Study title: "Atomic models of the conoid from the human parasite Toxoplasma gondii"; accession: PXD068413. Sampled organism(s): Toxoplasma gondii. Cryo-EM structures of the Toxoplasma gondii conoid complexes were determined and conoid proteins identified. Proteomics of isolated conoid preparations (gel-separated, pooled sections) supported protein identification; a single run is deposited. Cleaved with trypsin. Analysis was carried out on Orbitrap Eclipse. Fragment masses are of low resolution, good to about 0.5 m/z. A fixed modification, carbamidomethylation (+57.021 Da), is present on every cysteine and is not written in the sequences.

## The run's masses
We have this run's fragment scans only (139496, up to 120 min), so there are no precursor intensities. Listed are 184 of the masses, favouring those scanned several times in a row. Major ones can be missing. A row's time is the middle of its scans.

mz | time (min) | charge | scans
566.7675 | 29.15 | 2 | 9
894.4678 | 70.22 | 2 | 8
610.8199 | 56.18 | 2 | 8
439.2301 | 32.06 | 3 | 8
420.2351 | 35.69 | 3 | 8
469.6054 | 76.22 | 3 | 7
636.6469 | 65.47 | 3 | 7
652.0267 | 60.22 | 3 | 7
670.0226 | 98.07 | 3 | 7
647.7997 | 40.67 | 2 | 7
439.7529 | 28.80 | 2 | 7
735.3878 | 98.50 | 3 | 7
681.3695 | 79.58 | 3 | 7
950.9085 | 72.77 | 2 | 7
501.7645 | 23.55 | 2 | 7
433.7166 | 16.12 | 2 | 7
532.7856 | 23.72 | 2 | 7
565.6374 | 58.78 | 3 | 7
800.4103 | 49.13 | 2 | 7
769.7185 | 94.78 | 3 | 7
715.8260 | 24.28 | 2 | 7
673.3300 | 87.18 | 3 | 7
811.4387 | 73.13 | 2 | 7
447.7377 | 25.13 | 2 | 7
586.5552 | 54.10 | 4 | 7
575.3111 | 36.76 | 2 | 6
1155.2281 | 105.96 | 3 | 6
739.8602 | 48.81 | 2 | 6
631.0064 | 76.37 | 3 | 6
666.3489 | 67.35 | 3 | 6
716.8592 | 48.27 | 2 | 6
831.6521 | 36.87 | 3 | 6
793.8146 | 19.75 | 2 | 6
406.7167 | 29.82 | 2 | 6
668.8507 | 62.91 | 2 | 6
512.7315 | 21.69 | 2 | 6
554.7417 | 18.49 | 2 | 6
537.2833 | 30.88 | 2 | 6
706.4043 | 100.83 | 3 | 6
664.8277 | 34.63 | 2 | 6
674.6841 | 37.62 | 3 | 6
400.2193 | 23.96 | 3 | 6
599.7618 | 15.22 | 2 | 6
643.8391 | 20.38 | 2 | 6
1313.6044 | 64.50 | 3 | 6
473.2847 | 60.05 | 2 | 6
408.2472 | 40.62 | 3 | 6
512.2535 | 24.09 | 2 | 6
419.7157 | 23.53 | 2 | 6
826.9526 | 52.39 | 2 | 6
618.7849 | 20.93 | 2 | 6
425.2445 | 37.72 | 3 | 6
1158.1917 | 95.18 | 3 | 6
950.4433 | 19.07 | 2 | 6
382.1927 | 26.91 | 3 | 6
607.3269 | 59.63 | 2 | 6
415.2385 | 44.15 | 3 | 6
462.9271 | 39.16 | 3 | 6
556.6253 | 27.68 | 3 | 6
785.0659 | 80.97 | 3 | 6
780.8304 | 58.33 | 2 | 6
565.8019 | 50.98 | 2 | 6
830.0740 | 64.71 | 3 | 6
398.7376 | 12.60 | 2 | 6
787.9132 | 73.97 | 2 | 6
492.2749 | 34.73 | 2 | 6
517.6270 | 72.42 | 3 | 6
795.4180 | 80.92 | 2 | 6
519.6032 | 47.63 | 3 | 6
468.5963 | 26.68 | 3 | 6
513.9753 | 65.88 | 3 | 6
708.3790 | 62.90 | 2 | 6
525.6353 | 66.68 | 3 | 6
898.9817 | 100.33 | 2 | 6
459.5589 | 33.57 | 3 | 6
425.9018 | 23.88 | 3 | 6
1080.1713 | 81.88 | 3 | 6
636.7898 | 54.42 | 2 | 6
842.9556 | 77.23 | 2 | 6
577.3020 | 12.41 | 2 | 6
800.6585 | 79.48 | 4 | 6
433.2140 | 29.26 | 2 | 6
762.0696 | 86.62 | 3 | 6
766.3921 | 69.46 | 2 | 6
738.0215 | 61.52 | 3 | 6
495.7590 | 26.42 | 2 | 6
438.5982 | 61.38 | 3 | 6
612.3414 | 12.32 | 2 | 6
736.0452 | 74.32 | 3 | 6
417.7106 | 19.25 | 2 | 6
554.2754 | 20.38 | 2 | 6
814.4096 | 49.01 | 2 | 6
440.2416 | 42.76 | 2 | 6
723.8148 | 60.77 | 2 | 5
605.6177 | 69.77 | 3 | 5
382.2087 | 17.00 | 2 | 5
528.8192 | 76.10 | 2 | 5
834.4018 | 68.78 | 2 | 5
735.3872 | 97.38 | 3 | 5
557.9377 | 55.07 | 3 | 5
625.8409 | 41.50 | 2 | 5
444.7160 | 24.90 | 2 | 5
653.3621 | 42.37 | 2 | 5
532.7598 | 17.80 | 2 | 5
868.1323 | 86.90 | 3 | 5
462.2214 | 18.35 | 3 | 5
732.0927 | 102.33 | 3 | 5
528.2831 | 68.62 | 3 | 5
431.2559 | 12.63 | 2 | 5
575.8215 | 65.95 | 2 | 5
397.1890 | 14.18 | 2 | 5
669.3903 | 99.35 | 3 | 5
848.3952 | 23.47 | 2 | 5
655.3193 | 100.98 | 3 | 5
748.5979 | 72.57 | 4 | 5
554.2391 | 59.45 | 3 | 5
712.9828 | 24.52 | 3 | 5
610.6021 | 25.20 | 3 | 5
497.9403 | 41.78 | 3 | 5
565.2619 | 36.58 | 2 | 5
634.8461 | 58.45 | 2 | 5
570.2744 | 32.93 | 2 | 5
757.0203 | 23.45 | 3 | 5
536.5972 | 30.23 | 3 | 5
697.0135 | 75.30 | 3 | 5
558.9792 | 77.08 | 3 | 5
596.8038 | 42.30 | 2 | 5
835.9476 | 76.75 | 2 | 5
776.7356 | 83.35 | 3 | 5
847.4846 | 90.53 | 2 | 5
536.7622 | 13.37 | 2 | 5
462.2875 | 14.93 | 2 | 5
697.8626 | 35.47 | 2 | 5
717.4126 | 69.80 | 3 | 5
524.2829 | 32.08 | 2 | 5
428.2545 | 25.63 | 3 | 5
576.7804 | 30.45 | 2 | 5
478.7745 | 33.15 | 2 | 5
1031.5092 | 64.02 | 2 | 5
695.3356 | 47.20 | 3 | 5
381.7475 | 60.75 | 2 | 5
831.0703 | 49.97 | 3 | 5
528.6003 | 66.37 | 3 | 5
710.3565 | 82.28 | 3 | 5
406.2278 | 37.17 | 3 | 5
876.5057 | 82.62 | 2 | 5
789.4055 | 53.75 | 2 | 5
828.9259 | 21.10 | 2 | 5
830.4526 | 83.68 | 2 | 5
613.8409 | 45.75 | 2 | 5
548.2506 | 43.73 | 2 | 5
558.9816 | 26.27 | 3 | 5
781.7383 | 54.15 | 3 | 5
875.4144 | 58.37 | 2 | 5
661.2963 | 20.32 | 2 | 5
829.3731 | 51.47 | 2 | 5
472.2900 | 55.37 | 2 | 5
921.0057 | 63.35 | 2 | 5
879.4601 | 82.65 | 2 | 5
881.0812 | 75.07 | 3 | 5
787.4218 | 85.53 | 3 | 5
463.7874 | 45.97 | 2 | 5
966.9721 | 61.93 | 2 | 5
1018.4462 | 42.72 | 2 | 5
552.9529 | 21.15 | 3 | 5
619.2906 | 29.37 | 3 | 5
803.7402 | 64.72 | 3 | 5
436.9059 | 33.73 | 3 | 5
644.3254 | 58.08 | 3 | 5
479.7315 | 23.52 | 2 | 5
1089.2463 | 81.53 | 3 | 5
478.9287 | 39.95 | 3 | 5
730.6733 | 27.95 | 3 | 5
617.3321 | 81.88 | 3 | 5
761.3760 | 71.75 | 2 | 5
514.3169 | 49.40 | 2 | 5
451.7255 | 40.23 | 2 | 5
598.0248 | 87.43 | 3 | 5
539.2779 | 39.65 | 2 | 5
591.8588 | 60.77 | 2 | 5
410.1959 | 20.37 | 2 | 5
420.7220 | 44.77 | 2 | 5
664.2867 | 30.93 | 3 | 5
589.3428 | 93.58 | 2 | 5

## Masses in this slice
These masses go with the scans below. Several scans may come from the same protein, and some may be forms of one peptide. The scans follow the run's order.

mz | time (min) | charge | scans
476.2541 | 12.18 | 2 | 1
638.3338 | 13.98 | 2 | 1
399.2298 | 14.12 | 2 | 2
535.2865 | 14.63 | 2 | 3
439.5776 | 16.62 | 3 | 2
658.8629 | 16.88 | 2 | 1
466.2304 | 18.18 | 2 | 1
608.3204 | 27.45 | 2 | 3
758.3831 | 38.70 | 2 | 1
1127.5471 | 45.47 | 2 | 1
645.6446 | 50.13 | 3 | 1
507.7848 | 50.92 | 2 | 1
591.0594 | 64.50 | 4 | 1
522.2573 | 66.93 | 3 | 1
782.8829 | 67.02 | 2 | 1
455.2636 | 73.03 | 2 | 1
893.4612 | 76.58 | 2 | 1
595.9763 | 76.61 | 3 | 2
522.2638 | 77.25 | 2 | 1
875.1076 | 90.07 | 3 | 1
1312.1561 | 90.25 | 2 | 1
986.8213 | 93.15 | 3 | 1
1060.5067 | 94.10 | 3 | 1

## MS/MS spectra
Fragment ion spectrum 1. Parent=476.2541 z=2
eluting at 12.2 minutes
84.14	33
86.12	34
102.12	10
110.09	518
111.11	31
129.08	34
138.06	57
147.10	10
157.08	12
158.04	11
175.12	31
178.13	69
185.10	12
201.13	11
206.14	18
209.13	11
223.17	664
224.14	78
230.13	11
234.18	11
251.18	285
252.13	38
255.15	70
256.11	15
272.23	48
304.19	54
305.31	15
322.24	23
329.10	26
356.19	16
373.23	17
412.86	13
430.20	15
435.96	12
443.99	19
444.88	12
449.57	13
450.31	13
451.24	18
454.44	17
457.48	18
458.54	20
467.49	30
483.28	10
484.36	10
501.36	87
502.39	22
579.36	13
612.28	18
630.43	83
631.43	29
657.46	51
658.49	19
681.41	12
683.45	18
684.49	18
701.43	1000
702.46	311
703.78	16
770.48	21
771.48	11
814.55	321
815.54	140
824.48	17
What each peak is: y1 at 175.12, y2 at 272.23, y4 at 501.36, y5 at 630.43, y6 at 701.43, y7 at 814.55, b2 at 251.18, b3 at 322.24, y2-NH3 at 255.15, b3-H2O at 304.19, a2 at 223.17, precursor-H2O^2+ at 467.49, Imm-L/I at 86.12, y4 13C at 502.39, y5 13C at 631.43, y6 13C at 702.46, y7 13C at 815.54
Putative IDs: {"HIAEQTPR": 0.99}
Source protein: Lectin family protein (TGME49_258950, S8F149)

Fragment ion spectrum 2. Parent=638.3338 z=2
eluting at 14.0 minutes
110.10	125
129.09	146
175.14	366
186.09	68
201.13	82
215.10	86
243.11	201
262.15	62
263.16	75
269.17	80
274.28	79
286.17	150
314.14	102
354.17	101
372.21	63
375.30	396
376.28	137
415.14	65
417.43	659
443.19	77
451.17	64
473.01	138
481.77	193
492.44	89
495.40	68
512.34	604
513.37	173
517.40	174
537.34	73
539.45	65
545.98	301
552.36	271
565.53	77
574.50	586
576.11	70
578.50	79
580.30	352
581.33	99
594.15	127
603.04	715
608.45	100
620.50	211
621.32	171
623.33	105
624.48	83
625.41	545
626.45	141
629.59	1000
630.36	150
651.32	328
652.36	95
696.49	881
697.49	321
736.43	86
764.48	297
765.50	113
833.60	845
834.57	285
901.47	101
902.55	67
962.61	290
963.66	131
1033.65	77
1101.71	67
What each peak is: y1 at 175.14, y2 at 274.28, y3 at 375.30, y4 at 512.34, y5 at 625.41, y6 at 696.49, y7 at 833.60, y7^2+ at 417.43, y8 at 962.61, y8^2+ at 481.77, y9 at 1033.65, y9^2+ at 517.40, y10^2+ at 545.98, y11^2+ at 574.50, y12^2+ at 603.04, b2 at 129.09, b3 at 186.09, b4 at 243.11, b5 at 314.14, b6 at 443.19, b7 at 580.30, b8 at 651.32, b9 at 764.48, b10 at 901.47, b10^2+ at 451.17, b12 at 1101.71, y4-NH3 at 495.40, y5-NH3 at 608.45, y11-H2O^2+ at 565.53, a4 at 215.10, a5 at 286.17, a6 at 415.14, a8 at 623.33, a9 at 736.43, precursor-H2O^2+ at 629.59, Imm-H at 110.10, y3 13C at 376.28, y4 13C at 513.37, b7 13C at 581.33, y5 13C at 626.45, b8 13C at 652.36, y6 13C at 697.49, b9 13C at 765.50, y7 13C at 834.57, b10 13C at 902.55, y8 13C at 963.66
Putative IDs: {"AGGGAEHALHTVR": 0.99}
Source protein: Lectin family protein (TGME49_258950, S8F149)

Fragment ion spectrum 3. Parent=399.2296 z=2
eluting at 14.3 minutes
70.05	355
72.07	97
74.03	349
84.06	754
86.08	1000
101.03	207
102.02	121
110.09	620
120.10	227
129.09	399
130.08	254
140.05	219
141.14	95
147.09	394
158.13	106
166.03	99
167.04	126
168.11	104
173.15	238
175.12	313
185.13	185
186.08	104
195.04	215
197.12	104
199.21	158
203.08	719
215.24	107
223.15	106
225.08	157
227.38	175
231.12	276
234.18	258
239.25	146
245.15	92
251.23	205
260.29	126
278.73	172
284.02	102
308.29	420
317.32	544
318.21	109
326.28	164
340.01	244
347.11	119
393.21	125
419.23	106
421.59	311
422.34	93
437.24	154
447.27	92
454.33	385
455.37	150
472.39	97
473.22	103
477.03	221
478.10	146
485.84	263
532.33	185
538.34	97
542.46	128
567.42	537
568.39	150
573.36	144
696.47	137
What each peak is: y1 at 147.09, y2 at 260.29, y3 at 317.32, y4 at 454.33, y5 at 567.42, y6 at 696.47, b2 at 231.12, b5 at 538.34, y1-H2O at 129.09, y4-NH3 at 437.24, a1 at 74.03, a2 at 203.08, b3-H2O or b6^2+ at 326.28, Imm-L/I at 86.08, Imm-H at 110.09, y4 13C at 455.37, y5 13C at 568.39
Putative IDs: {"TELHGLK": 0.99}
Source protein: Lectin family protein (TGME49_258950, S8F149)

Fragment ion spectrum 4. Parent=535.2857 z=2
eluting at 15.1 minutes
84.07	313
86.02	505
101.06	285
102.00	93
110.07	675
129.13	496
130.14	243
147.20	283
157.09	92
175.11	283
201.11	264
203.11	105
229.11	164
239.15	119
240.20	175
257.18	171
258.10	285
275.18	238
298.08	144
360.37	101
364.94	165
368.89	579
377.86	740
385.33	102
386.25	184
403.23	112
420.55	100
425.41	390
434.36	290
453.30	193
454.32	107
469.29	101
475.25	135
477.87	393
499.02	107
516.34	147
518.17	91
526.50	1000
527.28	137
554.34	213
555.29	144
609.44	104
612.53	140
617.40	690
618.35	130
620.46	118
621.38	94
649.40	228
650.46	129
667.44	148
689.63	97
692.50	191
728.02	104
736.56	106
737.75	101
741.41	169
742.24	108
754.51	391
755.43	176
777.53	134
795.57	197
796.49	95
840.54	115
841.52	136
What each peak is: y1 at 147.20, y2 at 275.18, y3 at 403.23, y4 at 516.34, y5 at 617.40, y6 at 754.51, y6^2+ at 377.86, y7^2+ at 434.36, y8^2+ at 477.87, b2 at 203.11, b4 at 453.30, b5 at 554.34, b6 at 667.44, b7 at 795.57, y1-H2O at 129.13, y3-H2O at 385.33, y3-NH3 at 386.25, b6-H2O at 649.40, b7-H2O at 777.53, a2 at 175.11, precursor-H2O^2+ at 526.50, Imm-L/I at 86.02, Imm-H at 110.07, y5 13C at 618.35, y6 13C at 755.43, b7 13C at 796.49
Putative IDs: {"DSLHTLQQK": 0.99}
Source protein: Lectin family protein (TGME49_258950, S8F149)

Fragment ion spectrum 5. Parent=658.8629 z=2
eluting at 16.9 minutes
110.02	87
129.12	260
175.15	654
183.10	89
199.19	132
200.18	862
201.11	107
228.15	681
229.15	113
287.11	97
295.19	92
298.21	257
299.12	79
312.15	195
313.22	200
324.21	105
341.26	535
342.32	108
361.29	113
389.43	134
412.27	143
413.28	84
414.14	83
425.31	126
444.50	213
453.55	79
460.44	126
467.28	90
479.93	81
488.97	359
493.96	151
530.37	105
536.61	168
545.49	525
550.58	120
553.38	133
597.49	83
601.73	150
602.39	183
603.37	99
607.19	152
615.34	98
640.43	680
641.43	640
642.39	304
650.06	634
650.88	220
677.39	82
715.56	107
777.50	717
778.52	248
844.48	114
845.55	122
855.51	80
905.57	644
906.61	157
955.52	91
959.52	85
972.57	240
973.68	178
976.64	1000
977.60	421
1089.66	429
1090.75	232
What each peak is: y1 at 175.15, y2 at 312.15, y3 at 425.31, y4 at 553.38, y5 at 640.43, y6 at 777.50, y6^2+ at 389.43, y7 at 905.57, y7^2+ at 453.55, y8 at 976.64, y8^2+ at 488.97, y9 at 1089.66, y9^2+ at 545.49, b2 at 228.15, b3 at 341.26, b4 at 412.27, b6 at 677.39, y2-NH3 at 295.19, y8-NH3 at 959.52, b3-NH3 at 324.21, a2 at 200.18, a3 at 313.22, precursor-H2O^2+ at 650.06, Imm-H at 110.02, y6 13C at 778.52, y7 13C at 906.61, y8 13C at 977.60, y9 13C at 1090.75
Putative IDs: {"NLLAQHSQIHR": 0.99}
Source protein: Lectin family protein (TGME49_258950, S8F149)

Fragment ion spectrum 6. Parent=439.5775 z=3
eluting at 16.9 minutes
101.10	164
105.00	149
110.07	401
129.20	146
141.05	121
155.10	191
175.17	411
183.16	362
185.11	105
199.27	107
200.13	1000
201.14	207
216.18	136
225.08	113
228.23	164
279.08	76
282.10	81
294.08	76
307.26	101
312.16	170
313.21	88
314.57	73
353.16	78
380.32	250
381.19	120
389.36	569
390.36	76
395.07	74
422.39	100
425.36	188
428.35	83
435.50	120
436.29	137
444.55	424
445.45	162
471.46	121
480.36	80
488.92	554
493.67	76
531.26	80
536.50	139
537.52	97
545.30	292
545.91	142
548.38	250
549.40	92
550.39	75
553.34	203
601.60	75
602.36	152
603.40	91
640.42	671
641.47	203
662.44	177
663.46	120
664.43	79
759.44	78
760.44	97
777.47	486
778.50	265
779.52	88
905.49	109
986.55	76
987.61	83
The same neutral mass as scan 5, at another charge and at about the same time. The peaks in common include that scan's y3, y4, y5, y6, y6^2+, y7, y8^2+ and y9^2+.
What each peak is: y1 at 175.17, y2 at 312.16, y3 at 425.36, y4 at 553.34, y5 at 640.42, y6 at 777.47, y6^2+ at 389.36, y7 at 905.49, y8^2+ at 488.92, y9^2+ at 545.30, b2 at 228.23, y6-H2O at 759.44, y6-NH3 at 760.44, b9-H2O at 987.61, a2 at 200.13, Imm-H at 110.07, y5 13C at 641.47, y6 13C at 778.50
Putative IDs: {"NLLAQHSQIHR": 0.99}
Source protein: Lectin family protein (TGME49_258950, S8F149)

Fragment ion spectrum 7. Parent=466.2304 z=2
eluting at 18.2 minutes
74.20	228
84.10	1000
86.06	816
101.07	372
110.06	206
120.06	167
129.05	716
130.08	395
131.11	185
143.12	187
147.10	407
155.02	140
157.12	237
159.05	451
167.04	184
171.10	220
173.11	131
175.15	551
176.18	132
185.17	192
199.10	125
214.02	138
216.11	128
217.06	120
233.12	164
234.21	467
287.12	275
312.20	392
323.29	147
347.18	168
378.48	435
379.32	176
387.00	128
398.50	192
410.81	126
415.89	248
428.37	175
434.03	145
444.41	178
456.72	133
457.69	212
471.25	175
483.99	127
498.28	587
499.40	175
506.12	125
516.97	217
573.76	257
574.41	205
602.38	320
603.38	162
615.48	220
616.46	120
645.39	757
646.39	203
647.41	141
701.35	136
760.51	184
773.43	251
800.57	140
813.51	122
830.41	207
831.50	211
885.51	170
What each peak is: y1 at 175.15, y2 at 312.20, y3 at 498.28, y4 at 645.39, y4^2+ at 323.29, y5 at 773.43, y6 at 830.41, y6^2+ at 415.89, b3 at 287.12, y1-H2O at 157.12, Imm-H at 110.06, Imm-F at 120.06, y3 13C at 499.40, y4 13C at 646.39
Putative IDs: {"TGQFWHR": 0.98}
Source protein: Lectin family protein (TGME49_258950, S8F149)

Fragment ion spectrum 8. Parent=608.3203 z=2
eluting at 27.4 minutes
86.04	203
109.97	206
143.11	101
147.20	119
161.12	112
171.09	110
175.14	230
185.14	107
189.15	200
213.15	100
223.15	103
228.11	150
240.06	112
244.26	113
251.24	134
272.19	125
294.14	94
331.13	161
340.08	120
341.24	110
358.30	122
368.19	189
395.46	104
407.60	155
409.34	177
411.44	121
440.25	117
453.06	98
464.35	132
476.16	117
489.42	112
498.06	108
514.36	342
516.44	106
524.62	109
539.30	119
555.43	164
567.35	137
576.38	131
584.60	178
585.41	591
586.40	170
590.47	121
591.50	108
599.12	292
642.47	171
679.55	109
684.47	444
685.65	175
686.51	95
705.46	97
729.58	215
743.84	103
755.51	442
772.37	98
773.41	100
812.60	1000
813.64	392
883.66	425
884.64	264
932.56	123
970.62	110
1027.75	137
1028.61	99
What each peak is: y1 at 175.14, y4 at 514.36, y5 at 585.41, y6 at 684.47, y7 at 755.51, y8 at 812.60, y9 at 883.66, y10 at 970.62, y11 at 1027.75, b2 at 189.15, y5-H2O at 567.35, b2-H2O at 171.09, b3-H2O at 228.11, a2 at 161.12, Imm-L/I at 86.04, y5 13C at 586.40, y6 13C at 685.65, y8 13C at 813.64, y9 13C at 884.64, y11 13C at 1028.61
Putative IDs: {"STGSAGAVAPELR": 0.99}
Source protein: Lectin family protein (TGME49_258950, S8F149)

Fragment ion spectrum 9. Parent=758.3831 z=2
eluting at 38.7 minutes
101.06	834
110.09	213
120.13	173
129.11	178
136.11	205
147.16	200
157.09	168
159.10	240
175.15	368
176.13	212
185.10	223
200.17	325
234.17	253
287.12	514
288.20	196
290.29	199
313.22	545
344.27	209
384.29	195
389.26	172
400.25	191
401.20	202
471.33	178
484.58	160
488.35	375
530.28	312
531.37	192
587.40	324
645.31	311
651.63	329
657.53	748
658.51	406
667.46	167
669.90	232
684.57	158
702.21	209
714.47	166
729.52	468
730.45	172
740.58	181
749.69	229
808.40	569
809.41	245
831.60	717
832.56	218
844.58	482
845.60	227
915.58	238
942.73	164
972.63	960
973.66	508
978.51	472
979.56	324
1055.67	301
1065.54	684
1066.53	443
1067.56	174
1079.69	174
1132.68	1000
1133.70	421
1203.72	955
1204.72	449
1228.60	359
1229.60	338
What each peak is: y1 at 175.15, y2 at 290.29, y3 at 389.26, y4 at 488.35, y5 at 587.40, y6 at 658.51, y7 at 729.52, y8 at 844.58, y9 at 915.58, y10 at 972.63, y11 at 1132.68, y12 at 1203.72, y14^2+ at 702.21, b2 at 185.10, b3 at 313.22, b4 at 384.29, y4-NH3 at 471.33, a2 or y1-H2O at 157.09, precursor-H2O^2+ at 749.69, y7 13C at 730.45, y8 13C at 845.60, y10 13C at 973.66, y11 13C at 1133.70, y12 13C at 1204.72
Putative IDs: {"IAQACGADAAVVVDR": 0.99}
Source protein: Uncharacterized protein (TGME49_312860, S8GC86)

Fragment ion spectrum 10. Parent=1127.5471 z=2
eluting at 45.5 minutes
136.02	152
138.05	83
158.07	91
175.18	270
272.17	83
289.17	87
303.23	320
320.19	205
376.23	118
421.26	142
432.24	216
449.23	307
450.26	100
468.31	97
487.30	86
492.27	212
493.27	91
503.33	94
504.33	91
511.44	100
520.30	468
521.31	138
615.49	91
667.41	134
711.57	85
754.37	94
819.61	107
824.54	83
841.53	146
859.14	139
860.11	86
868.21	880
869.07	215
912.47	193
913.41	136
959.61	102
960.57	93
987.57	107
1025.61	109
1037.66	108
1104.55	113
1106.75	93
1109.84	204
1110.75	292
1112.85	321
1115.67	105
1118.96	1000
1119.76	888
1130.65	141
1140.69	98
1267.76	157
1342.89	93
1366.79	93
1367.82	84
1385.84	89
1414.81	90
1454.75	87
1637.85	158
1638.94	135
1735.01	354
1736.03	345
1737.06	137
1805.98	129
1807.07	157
What each peak is: y1 at 175.18, y3 at 289.17, y4 at 376.23, y5 at 504.33, y6 at 667.41, y7 at 754.37, y8 at 841.53, y9 at 912.47, y10 at 1025.61, y12 at 1267.76, y13 at 1366.79, y16 at 1637.85, y16^2+ at 819.61, y17 at 1735.01, y17^2+ at 868.21, y18 at 1805.98, b2 at 320.19, b3 at 449.23, b4 at 520.30, b9 at 987.57, b10 at 1115.67, b11^2+ at 615.49, y1-NH3 at 158.07, y3-NH3 at 272.17, y5-NH3 at 487.30, y17-H2O^2+ at 859.14, b2-NH3 at 303.23, b3-NH3 at 432.24, b4-NH3 at 503.33, a3 at 421.26, a4 at 492.27, precursor-H2O^2+ at 1118.96, b3 13C at 450.26, b4 13C at 521.31, y9 13C at 913.41, y13 13C at 1367.82, y16 13C at 1638.94, y17 13C at 1736.03, y18 13C at 1807.07
Putative IDs: {"YREAPPSSVQNLASSYQSGGR": 0.99}
Source protein: Lectin family protein (TGME49_258950, S8F149)

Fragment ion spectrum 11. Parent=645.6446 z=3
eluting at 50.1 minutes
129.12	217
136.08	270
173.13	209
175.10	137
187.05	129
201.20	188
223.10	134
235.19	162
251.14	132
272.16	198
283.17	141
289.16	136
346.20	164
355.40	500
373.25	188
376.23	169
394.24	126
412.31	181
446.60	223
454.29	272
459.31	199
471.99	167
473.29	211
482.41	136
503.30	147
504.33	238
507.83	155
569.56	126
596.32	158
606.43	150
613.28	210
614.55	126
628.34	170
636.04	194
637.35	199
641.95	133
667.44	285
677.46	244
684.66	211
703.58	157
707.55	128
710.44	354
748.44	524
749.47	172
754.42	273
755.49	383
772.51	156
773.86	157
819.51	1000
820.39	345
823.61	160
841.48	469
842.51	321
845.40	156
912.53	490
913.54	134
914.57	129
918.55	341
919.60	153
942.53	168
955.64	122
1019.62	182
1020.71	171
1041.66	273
Compared with scan 10, the neutral mass is about 319.17 Da lighter. Recurring here: scan 10's y3, y4, y5, y6, y7, y8, y9 and y16^2+. Shifted by that mass: scan 10's b4 to 201.20 (b2 here).
What each peak is: y1 at 175.10, y3 at 289.16, y4 at 376.23, y5 at 504.33, y6 at 667.44, y7 at 754.42, y8 at 841.48, y9 at 912.53, y16^2+ at 819.51, b2 at 201.20, b5 at 482.41, b10-H2O^2+ at 503.30, b14-H2O^2+ at 707.55, a2 at 173.13, a5 at 454.29, Imm-Y at 136.08, y8 13C at 842.51, y9 13C at 913.54
Putative IDs: {"EAPPSSVQNLASSYQSGGR": 0.99}
Source protein: Lectin family protein (TGME49_258950, S8F149)

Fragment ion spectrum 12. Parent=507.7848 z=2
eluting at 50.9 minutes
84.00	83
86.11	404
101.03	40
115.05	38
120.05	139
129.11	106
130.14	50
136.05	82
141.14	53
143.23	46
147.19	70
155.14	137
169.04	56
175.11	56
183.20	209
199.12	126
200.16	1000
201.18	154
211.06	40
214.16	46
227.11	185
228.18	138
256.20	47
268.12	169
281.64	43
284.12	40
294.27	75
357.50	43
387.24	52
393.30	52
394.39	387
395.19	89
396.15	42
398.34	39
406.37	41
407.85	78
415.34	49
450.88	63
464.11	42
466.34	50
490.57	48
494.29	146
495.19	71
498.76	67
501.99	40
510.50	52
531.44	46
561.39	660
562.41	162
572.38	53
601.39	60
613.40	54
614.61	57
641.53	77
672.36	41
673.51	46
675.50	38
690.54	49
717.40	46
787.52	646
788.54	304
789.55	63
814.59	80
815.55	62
What each peak is: y1 at 147.19, y2 at 294.27, y3 at 393.30, y5 at 561.39, y6 at 690.54, y7 at 787.52, y7^2+ at 394.39, y1-H2O at 129.11, y6-H2O at 672.36, b2-NH3 at 211.06, a2 at 200.16, Imm-L/I at 86.11, Imm-F at 120.05, y5 13C at 562.41, y7 13C at 788.54
Putative IDs: {"NLPEPAVFK": 0.99}
Source protein: Lectin family protein (TGME49_258950, S8F149)

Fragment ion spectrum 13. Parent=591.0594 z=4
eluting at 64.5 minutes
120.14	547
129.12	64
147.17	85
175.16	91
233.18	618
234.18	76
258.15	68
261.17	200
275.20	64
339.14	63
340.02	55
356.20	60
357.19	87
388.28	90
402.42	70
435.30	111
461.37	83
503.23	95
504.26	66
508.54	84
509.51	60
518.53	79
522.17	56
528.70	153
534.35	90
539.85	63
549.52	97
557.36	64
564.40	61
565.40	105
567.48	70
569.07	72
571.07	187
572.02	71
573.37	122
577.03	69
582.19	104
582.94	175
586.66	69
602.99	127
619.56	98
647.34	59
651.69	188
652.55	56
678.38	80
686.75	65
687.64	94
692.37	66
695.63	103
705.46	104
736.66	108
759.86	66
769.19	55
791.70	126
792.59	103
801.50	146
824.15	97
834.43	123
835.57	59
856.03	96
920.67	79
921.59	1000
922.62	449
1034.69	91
What each peak is: y1 at 175.16, y4 at 508.54, y5 at 565.40, y6 at 678.38, y8 at 920.67, y10^2+ at 602.99, y11^2+ at 651.69, y13^2+ at 736.66, b4-H2O at 356.20, b4-NH3 at 357.19, b5-H2O at 503.23, a3 at 275.20, y9^2+ or y14^3+ at 534.35, precursor-H2O^4+ at 586.66, Imm-F at 120.14
Putative IDs: {"QSSAFLQQVAPHM[Oxidation]LELGPHVR": 0.99}
Source protein: Uncharacterized protein (TGME49_312860, S8GC86)

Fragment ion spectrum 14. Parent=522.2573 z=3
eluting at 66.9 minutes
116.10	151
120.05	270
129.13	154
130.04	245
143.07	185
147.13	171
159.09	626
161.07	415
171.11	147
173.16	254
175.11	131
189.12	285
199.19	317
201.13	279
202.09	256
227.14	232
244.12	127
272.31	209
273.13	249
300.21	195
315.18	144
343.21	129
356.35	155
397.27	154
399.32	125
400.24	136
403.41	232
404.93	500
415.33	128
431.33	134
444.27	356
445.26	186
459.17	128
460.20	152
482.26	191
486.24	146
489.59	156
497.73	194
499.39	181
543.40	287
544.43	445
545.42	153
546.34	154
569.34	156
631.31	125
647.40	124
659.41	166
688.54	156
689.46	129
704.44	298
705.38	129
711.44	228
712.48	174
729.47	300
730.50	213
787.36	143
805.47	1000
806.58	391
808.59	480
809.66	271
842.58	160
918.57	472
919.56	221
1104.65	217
What each peak is: y1 at 147.13, y3 at 397.27, y3^2+ at 199.19, y4 at 544.43, y5 at 704.44, y6 at 805.47, y6^2+ at 403.41, y7 at 918.57, y8 at 1104.65, b2 at 189.12, b7 at 647.40, b9^2+ at 431.33, y1-H2O at 129.13, b2-H2O at 171.11, a2 at 161.07, b4-H2O or b7-H2O^2+ at 315.18, Imm-F at 120.05, Imm-W at 159.09, y4 13C at 545.42, y5 13C at 705.38, y6 13C at 806.58, y7 13C at 919.56
Putative IDs: {"TSSGGAWLTCFHLK": 0.99}
Source protein: Lectin family protein (TGME49_258950, S8F149)

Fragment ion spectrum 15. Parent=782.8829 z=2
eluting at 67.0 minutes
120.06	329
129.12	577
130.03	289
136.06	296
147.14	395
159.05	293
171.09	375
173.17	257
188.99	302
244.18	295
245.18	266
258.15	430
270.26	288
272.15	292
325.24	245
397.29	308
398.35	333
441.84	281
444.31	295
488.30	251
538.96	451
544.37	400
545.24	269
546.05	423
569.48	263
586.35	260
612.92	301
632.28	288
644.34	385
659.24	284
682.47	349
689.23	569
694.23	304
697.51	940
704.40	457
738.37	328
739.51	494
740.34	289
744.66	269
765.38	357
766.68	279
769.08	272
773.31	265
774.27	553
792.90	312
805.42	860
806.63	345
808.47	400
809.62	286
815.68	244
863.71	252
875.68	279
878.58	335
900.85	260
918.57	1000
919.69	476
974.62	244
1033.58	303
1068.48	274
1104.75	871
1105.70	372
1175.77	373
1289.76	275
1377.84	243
The same neutral mass as scan 14, in a different charge state and at about the same time. Shared peaks include scan 14's b2, y1, y3, y4, y5, y6, y7 and y8.
What each peak is: y1 at 147.14, y3 at 397.29, y4 at 544.37, y5 at 704.40, y6 at 805.42, y7 at 918.57, y8 at 1104.75, y9 at 1175.77, y11 at 1289.76, y12^2+ at 689.23, b2 at 188.99, y1-H2O at 129.12, b2-H2O at 171.09, b3-H2O at 258.15, precursor-H2O^2+ at 774.27, Imm-F at 120.06, Imm-W at 159.05, y7 13C at 919.69, y8 13C at 1105.70
Putative IDs: {"TSSGGAWLTCFHLK": 0.99}
Source protein: Lectin family protein (TGME49_258950, S8F149)

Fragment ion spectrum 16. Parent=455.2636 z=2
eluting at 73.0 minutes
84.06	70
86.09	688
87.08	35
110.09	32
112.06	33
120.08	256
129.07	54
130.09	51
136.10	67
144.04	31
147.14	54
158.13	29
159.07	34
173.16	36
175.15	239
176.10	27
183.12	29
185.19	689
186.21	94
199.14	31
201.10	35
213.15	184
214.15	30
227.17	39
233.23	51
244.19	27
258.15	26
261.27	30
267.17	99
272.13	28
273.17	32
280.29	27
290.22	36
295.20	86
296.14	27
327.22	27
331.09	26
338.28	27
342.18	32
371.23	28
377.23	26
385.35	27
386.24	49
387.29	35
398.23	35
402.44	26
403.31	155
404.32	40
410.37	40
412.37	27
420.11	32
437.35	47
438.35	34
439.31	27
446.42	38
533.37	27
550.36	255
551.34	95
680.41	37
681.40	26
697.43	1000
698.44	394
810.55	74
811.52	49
What each peak is: y1 at 175.15, y2 at 290.22, y3 at 403.31, y4 at 550.36, y5 at 697.43, y6 at 810.55, b2 at 213.15, y1-NH3 at 158.13, y2-NH3 at 273.17, y3-H2O at 385.35, y3-NH3 at 386.24, y4-NH3 at 533.37, y5-NH3 at 680.41, b3-H2O at 342.18, a2 at 185.19, Imm-L/I at 86.09, Imm-F at 120.08, y3 13C at 404.32, y4 13C at 551.34, y5 13C at 698.44, y6 13C at 811.52
Putative IDs: {"VIFFLDR": 0.99}
Source protein: Uncharacterized protein (TGME49_312860, S8GC86)

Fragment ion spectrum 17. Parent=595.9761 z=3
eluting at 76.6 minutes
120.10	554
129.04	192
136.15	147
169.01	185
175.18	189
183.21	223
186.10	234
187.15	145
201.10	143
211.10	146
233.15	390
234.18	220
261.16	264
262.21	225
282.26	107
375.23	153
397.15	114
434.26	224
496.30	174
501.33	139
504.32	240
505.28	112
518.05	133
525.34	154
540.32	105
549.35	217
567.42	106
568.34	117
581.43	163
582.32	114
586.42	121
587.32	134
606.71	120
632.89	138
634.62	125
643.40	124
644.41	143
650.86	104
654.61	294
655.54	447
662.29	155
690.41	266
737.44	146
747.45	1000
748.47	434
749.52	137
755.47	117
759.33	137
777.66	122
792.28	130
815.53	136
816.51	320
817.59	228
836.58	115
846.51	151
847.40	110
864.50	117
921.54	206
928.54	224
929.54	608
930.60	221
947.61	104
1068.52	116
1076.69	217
What each peak is: y1 at 175.18, y2 at 262.21, y3 at 375.23, y4 at 504.32, y6 at 690.41, y7 at 747.45, y8 at 846.51, y9 at 947.61, y10 at 1076.69, b2 at 186.10, b12-H2O^2+ at 632.89, y7 13C at 748.47
Putative IDs: {"GQPLWQETVGSVELSR": 0.99}
Source protein: Lectin family protein (TGME49_258950, S8F149)

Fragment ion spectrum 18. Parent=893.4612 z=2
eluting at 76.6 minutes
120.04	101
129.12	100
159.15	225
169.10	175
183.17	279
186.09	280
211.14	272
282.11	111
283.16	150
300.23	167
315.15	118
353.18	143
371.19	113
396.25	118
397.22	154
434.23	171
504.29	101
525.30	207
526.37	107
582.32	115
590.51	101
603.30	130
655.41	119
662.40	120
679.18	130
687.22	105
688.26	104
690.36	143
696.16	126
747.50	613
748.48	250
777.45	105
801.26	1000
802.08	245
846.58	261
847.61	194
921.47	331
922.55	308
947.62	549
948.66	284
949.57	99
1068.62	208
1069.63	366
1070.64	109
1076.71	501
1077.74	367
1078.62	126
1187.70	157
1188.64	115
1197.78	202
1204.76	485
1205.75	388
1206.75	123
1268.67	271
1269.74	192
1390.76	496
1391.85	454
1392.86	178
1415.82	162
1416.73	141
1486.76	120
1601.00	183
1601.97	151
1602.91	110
Same neutral mass as scan 17, in a different charge state and at about the same time. Recurring here: scan 17's b2, y4, y6, y7, y8, y9 and y10.
What each peak is: y4 at 504.29, y6 at 690.36, y7 at 747.50, y8 at 846.58, y9 at 947.62, y10 at 1076.71, y11 at 1204.76, y12 at 1390.76, y12^2+ at 696.16, y14 at 1601.00, y14^2+ at 801.26, b2 at 186.09, b3 at 283.16, b4 at 396.25, b5 at 582.32, y11-NH3 at 1187.70, b2-NH3 at 169.10, a10 at 1068.62, y5 or y11^2+ at 603.30, Imm-W at 159.15, y7 13C at 748.48, y9 13C at 948.66, y10 13C at 1077.74, y11-NH3 13C at 1188.64, y11 13C at 1205.75, y12 13C at 1391.85, y14 13C at 1601.97
Putative IDs: {"GQPLWQETVGSVELSR": 0.99}
Source protein: Lectin family protein (TGME49_258950, S8F149)

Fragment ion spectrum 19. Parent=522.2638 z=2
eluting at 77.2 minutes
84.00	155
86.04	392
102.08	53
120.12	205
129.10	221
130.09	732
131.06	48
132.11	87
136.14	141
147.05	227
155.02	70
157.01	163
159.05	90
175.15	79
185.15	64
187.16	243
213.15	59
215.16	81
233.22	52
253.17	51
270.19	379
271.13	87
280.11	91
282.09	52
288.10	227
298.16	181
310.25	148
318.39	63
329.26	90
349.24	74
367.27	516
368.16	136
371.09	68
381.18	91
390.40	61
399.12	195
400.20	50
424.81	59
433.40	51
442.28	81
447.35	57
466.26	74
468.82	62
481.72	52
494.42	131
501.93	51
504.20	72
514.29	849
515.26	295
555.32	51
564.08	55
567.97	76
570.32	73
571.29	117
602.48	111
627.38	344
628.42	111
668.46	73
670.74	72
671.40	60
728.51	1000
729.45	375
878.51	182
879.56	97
What each peak is: y1 at 147.05, y2 at 310.25, y3 at 367.27, y4 at 514.29, y5 at 627.38, y6 at 728.51, y1-H2O at 129.10, y1-NH3 at 130.09, y3-H2O at 349.24, b2-H2O at 298.16, b3-H2O at 399.12, a1 at 102.08, a2 at 288.10, Imm-L/I at 86.04, Imm-F at 120.12, Imm-Y at 136.14, Imm-W at 159.05, y3 13C at 368.16, y4 13C at 515.26, y5 13C at 628.42, y6 13C at 729.45
Putative IDs: {"EWTLFGYK": 0.99}
Source protein: Lectin family protein (TGME49_258950, S8F149)

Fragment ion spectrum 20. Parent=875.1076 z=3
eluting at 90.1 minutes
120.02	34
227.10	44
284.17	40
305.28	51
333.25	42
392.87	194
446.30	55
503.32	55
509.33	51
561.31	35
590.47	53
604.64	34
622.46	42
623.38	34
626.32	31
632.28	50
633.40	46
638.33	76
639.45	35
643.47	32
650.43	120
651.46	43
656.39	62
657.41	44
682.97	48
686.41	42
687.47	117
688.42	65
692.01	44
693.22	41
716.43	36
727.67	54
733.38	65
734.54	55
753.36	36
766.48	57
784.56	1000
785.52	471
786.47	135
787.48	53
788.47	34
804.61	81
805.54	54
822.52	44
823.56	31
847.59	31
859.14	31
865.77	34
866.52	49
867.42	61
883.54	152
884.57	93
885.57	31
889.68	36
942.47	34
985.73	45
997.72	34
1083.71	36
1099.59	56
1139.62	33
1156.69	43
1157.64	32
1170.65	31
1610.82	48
What each peak is: y6 at 590.47, y7 at 687.47, y8 at 784.56, y8^2+ at 392.87, y9 at 883.54, y11 at 1083.71, y12 at 1170.65, b4 at 333.25, b5 at 446.30, b7 at 650.43, b9 at 822.52, b11 at 1099.59, b12 at 1156.69, b14^2+ at 692.01, y8-H2O at 766.48, y9-NH3 at 866.52, b8-H2O at 733.38, b9-H2O at 804.61, b12-NH3 at 1139.62, b14-H2O^2+ at 682.97, b17-NH3 at 1610.82, b7 13C at 651.46, y7 13C at 688.42, y8 13C at 785.52, y9 13C at 884.57, b12 13C at 1157.64
Putative IDs: {"AGGFLGFTAYNGPEASSLVPPSAGVEK": 0.99}
Source protein: Lectin family protein (TGME49_258950, S8F149)

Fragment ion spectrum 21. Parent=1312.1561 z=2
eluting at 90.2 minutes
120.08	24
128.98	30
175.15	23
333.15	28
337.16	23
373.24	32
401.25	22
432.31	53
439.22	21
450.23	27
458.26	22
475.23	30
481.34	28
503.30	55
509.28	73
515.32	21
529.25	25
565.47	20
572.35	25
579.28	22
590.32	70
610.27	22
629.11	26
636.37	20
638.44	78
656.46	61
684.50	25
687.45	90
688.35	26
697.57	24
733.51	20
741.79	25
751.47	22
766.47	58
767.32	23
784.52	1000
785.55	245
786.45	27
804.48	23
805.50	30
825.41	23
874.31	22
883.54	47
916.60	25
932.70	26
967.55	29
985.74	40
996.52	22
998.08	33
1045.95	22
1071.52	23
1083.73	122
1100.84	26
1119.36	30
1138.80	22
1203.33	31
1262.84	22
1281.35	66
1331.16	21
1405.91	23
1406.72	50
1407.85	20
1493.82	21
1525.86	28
The same neutral mass as scan 20, in a different charge state and at about the same time. The peaks in common include scan 20's b4, y6, y7, y8, y9 and y11.
What each peak is: y4 at 432.31, y6 at 590.32, y7 at 687.45, y8 at 784.52, y9 at 883.54, y10 at 996.52, y11 at 1083.73, b4 at 333.15, b8 at 751.47, y6-H2O at 572.35, y8-H2O at 766.47, b8-H2O at 733.51, b9-H2O at 804.48, b10-H2O at 967.55, a6 at 475.23, a11 at 1071.52, Imm-F at 120.08, y7 13C at 688.35, y8-H2O 13C at 767.32, y8 13C at 785.55
Putative IDs: {"AGGFLGFTAYNGPEASSLVPPSAGVEK": 0.90}
Source protein: Lectin family protein (TGME49_258950, S8F149)

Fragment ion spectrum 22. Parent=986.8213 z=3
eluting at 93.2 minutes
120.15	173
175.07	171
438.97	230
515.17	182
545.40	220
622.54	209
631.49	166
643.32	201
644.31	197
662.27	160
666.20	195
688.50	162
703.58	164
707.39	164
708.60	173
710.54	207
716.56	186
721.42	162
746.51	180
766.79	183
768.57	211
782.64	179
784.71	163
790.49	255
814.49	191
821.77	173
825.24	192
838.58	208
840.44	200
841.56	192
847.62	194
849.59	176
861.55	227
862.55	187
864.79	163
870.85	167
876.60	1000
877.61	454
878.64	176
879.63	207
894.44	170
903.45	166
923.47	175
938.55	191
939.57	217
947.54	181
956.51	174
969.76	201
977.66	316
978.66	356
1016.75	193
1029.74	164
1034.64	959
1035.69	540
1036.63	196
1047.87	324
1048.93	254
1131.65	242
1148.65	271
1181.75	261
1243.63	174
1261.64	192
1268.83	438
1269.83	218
What each peak is: y5 at 545.40, y6 at 708.60, y8 at 876.60, y8^2+ at 438.97, y9 at 977.66, y10 at 1034.64, y11 at 1181.75, y12 at 1268.83, y17^2+ at 849.59, y19^2+ at 956.51, b8 at 790.49, b9 at 861.55, b12 at 1148.65, b13 at 1261.64, b15^2+ at 716.56, b13-H2O at 1243.63, Imm-F at 120.15, y8 13C at 877.61, y10 13C at 1035.69, y12 13C at 1269.83
Putative IDs: {"GAGAFEEQAGETIIGSTASFGTPAYGTVLR": 0.90}
Source protein: Uncharacterized protein (TGME49_312860, S8GC86)

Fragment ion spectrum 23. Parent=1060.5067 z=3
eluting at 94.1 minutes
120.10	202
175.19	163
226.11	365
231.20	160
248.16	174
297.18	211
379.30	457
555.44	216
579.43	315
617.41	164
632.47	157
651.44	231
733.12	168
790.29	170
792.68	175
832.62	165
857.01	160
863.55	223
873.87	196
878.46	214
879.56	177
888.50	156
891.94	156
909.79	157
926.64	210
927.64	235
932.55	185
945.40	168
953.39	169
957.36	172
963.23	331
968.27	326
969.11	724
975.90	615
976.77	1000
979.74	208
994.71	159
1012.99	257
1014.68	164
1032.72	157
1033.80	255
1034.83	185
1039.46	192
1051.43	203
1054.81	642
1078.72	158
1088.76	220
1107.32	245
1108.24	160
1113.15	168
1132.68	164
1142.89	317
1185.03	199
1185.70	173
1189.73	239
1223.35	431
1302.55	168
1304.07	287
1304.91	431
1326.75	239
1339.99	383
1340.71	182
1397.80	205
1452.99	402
What each peak is: y1 at 175.19, y5 at 617.41, y10 at 1088.76, y11 at 1189.73, y12 at 1326.75, y13 at 1397.80, y15^2+ at 792.68, y19^2+ at 975.90, y19^3+ at 651.44, y20^2+ at 1033.80, y21^2+ at 1107.32, y22^2+ at 1142.89, y24^2+ at 1304.07, y25^2+ at 1339.99, y9-NH3 at 1014.68, b5-NH3 at 555.44, b7-NH3 at 878.46, a2 at 248.16, Imm-F at 120.10
Putative IDs: {"QFPQAYCAFDPAAQSVAHTGSEVVEEALR selected as M+1": 0.95}
Source protein: Uncharacterized protein (TGME49_312860, S8GC86)

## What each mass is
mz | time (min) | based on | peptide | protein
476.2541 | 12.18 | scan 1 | HIAEQTPR | Lectin family protein (S8F149)
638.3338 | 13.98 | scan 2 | AGGGAEHALHTVR | Lectin family protein (S8F149)
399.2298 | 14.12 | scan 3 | TELHGLK | Lectin family protein (S8F149)
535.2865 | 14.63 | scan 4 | DSLHTLQQK | Lectin family protein (S8F149)
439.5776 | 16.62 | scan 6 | NLLAQHSQIHR | Lectin family protein (S8F149)
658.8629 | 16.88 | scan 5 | NLLAQHSQIHR | Lectin family protein (S8F149)
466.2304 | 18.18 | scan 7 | TGQFWHR | Lectin family protein (S8F149)
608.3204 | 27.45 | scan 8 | STGSAGAVAPELR | Lectin family protein (S8F149)
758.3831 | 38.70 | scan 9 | IAQACGADAAVVVDR | Uncharacterized protein (S8GC86)
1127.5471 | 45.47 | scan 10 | YREAPPSSVQNLASSYQSGGR | Lectin family protein (S8F149)
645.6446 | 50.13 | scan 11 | EAPPSSVQNLASSYQSGGR | Lectin family protein (S8F149)
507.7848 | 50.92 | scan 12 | NLPEPAVFK | Lectin family protein (S8F149)
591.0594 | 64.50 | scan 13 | QSSAFLQQVAPHM[Oxidation]LELGPHVR | Uncharacterized protein (S8GC86)
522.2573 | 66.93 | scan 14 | TSSGGAWLTCFHLK | Lectin family protein (S8F149)
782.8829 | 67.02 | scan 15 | TSSGGAWLTCFHLK | Lectin family protein (S8F149)
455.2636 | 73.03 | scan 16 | VIFFLDR | Uncharacterized protein (S8GC86)
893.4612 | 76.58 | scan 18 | GQPLWQETVGSVELSR | Lectin family protein (S8F149)
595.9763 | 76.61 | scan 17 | GQPLWQETVGSVELSR | Lectin family protein (S8F149)
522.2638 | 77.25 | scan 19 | EWTLFGYK | Lectin family protein (S8F149)
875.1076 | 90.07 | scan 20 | AGGFLGFTAYNGPEASSLVPPSAGVEK | Lectin family protein (S8F149)
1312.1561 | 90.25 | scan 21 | AGGFLGFTAYNGPEASSLVPPSAGVEK | Lectin family protein (S8F149)
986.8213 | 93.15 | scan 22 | GAGAFEEQAGETIIGSTASFGTPAYGTVLR | Uncharacterized protein (S8GC86)
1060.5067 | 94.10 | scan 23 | QFPQAYCAFDPAAQSVAHTGSEVVEEALR selected as M+1 | Uncharacterized protein (S8GC86)

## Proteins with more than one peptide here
- Scans 1, 2, 3, 4, 5, 6, 7, 8, 10, 11, 12, 14, 15, 17, 18, 19, 20 and 21: 14 peptides of Lectin family protein (TGME49_258950, S8F149). These scans cover residues 86-106, 157-172, 211-217, 286-293, 346-354, 368-381, 387-413, 483-490, 538-577 and 583-595 of its 646 residues.
- Scans 9, 13, 16, 22 and 23: 5 peptides of Uncharacterized protein (TGME49_312860, S8GC86). These scans cover residues 100-129, 176-182, 193-207, 286-306 and 332-360 of its 585 residues.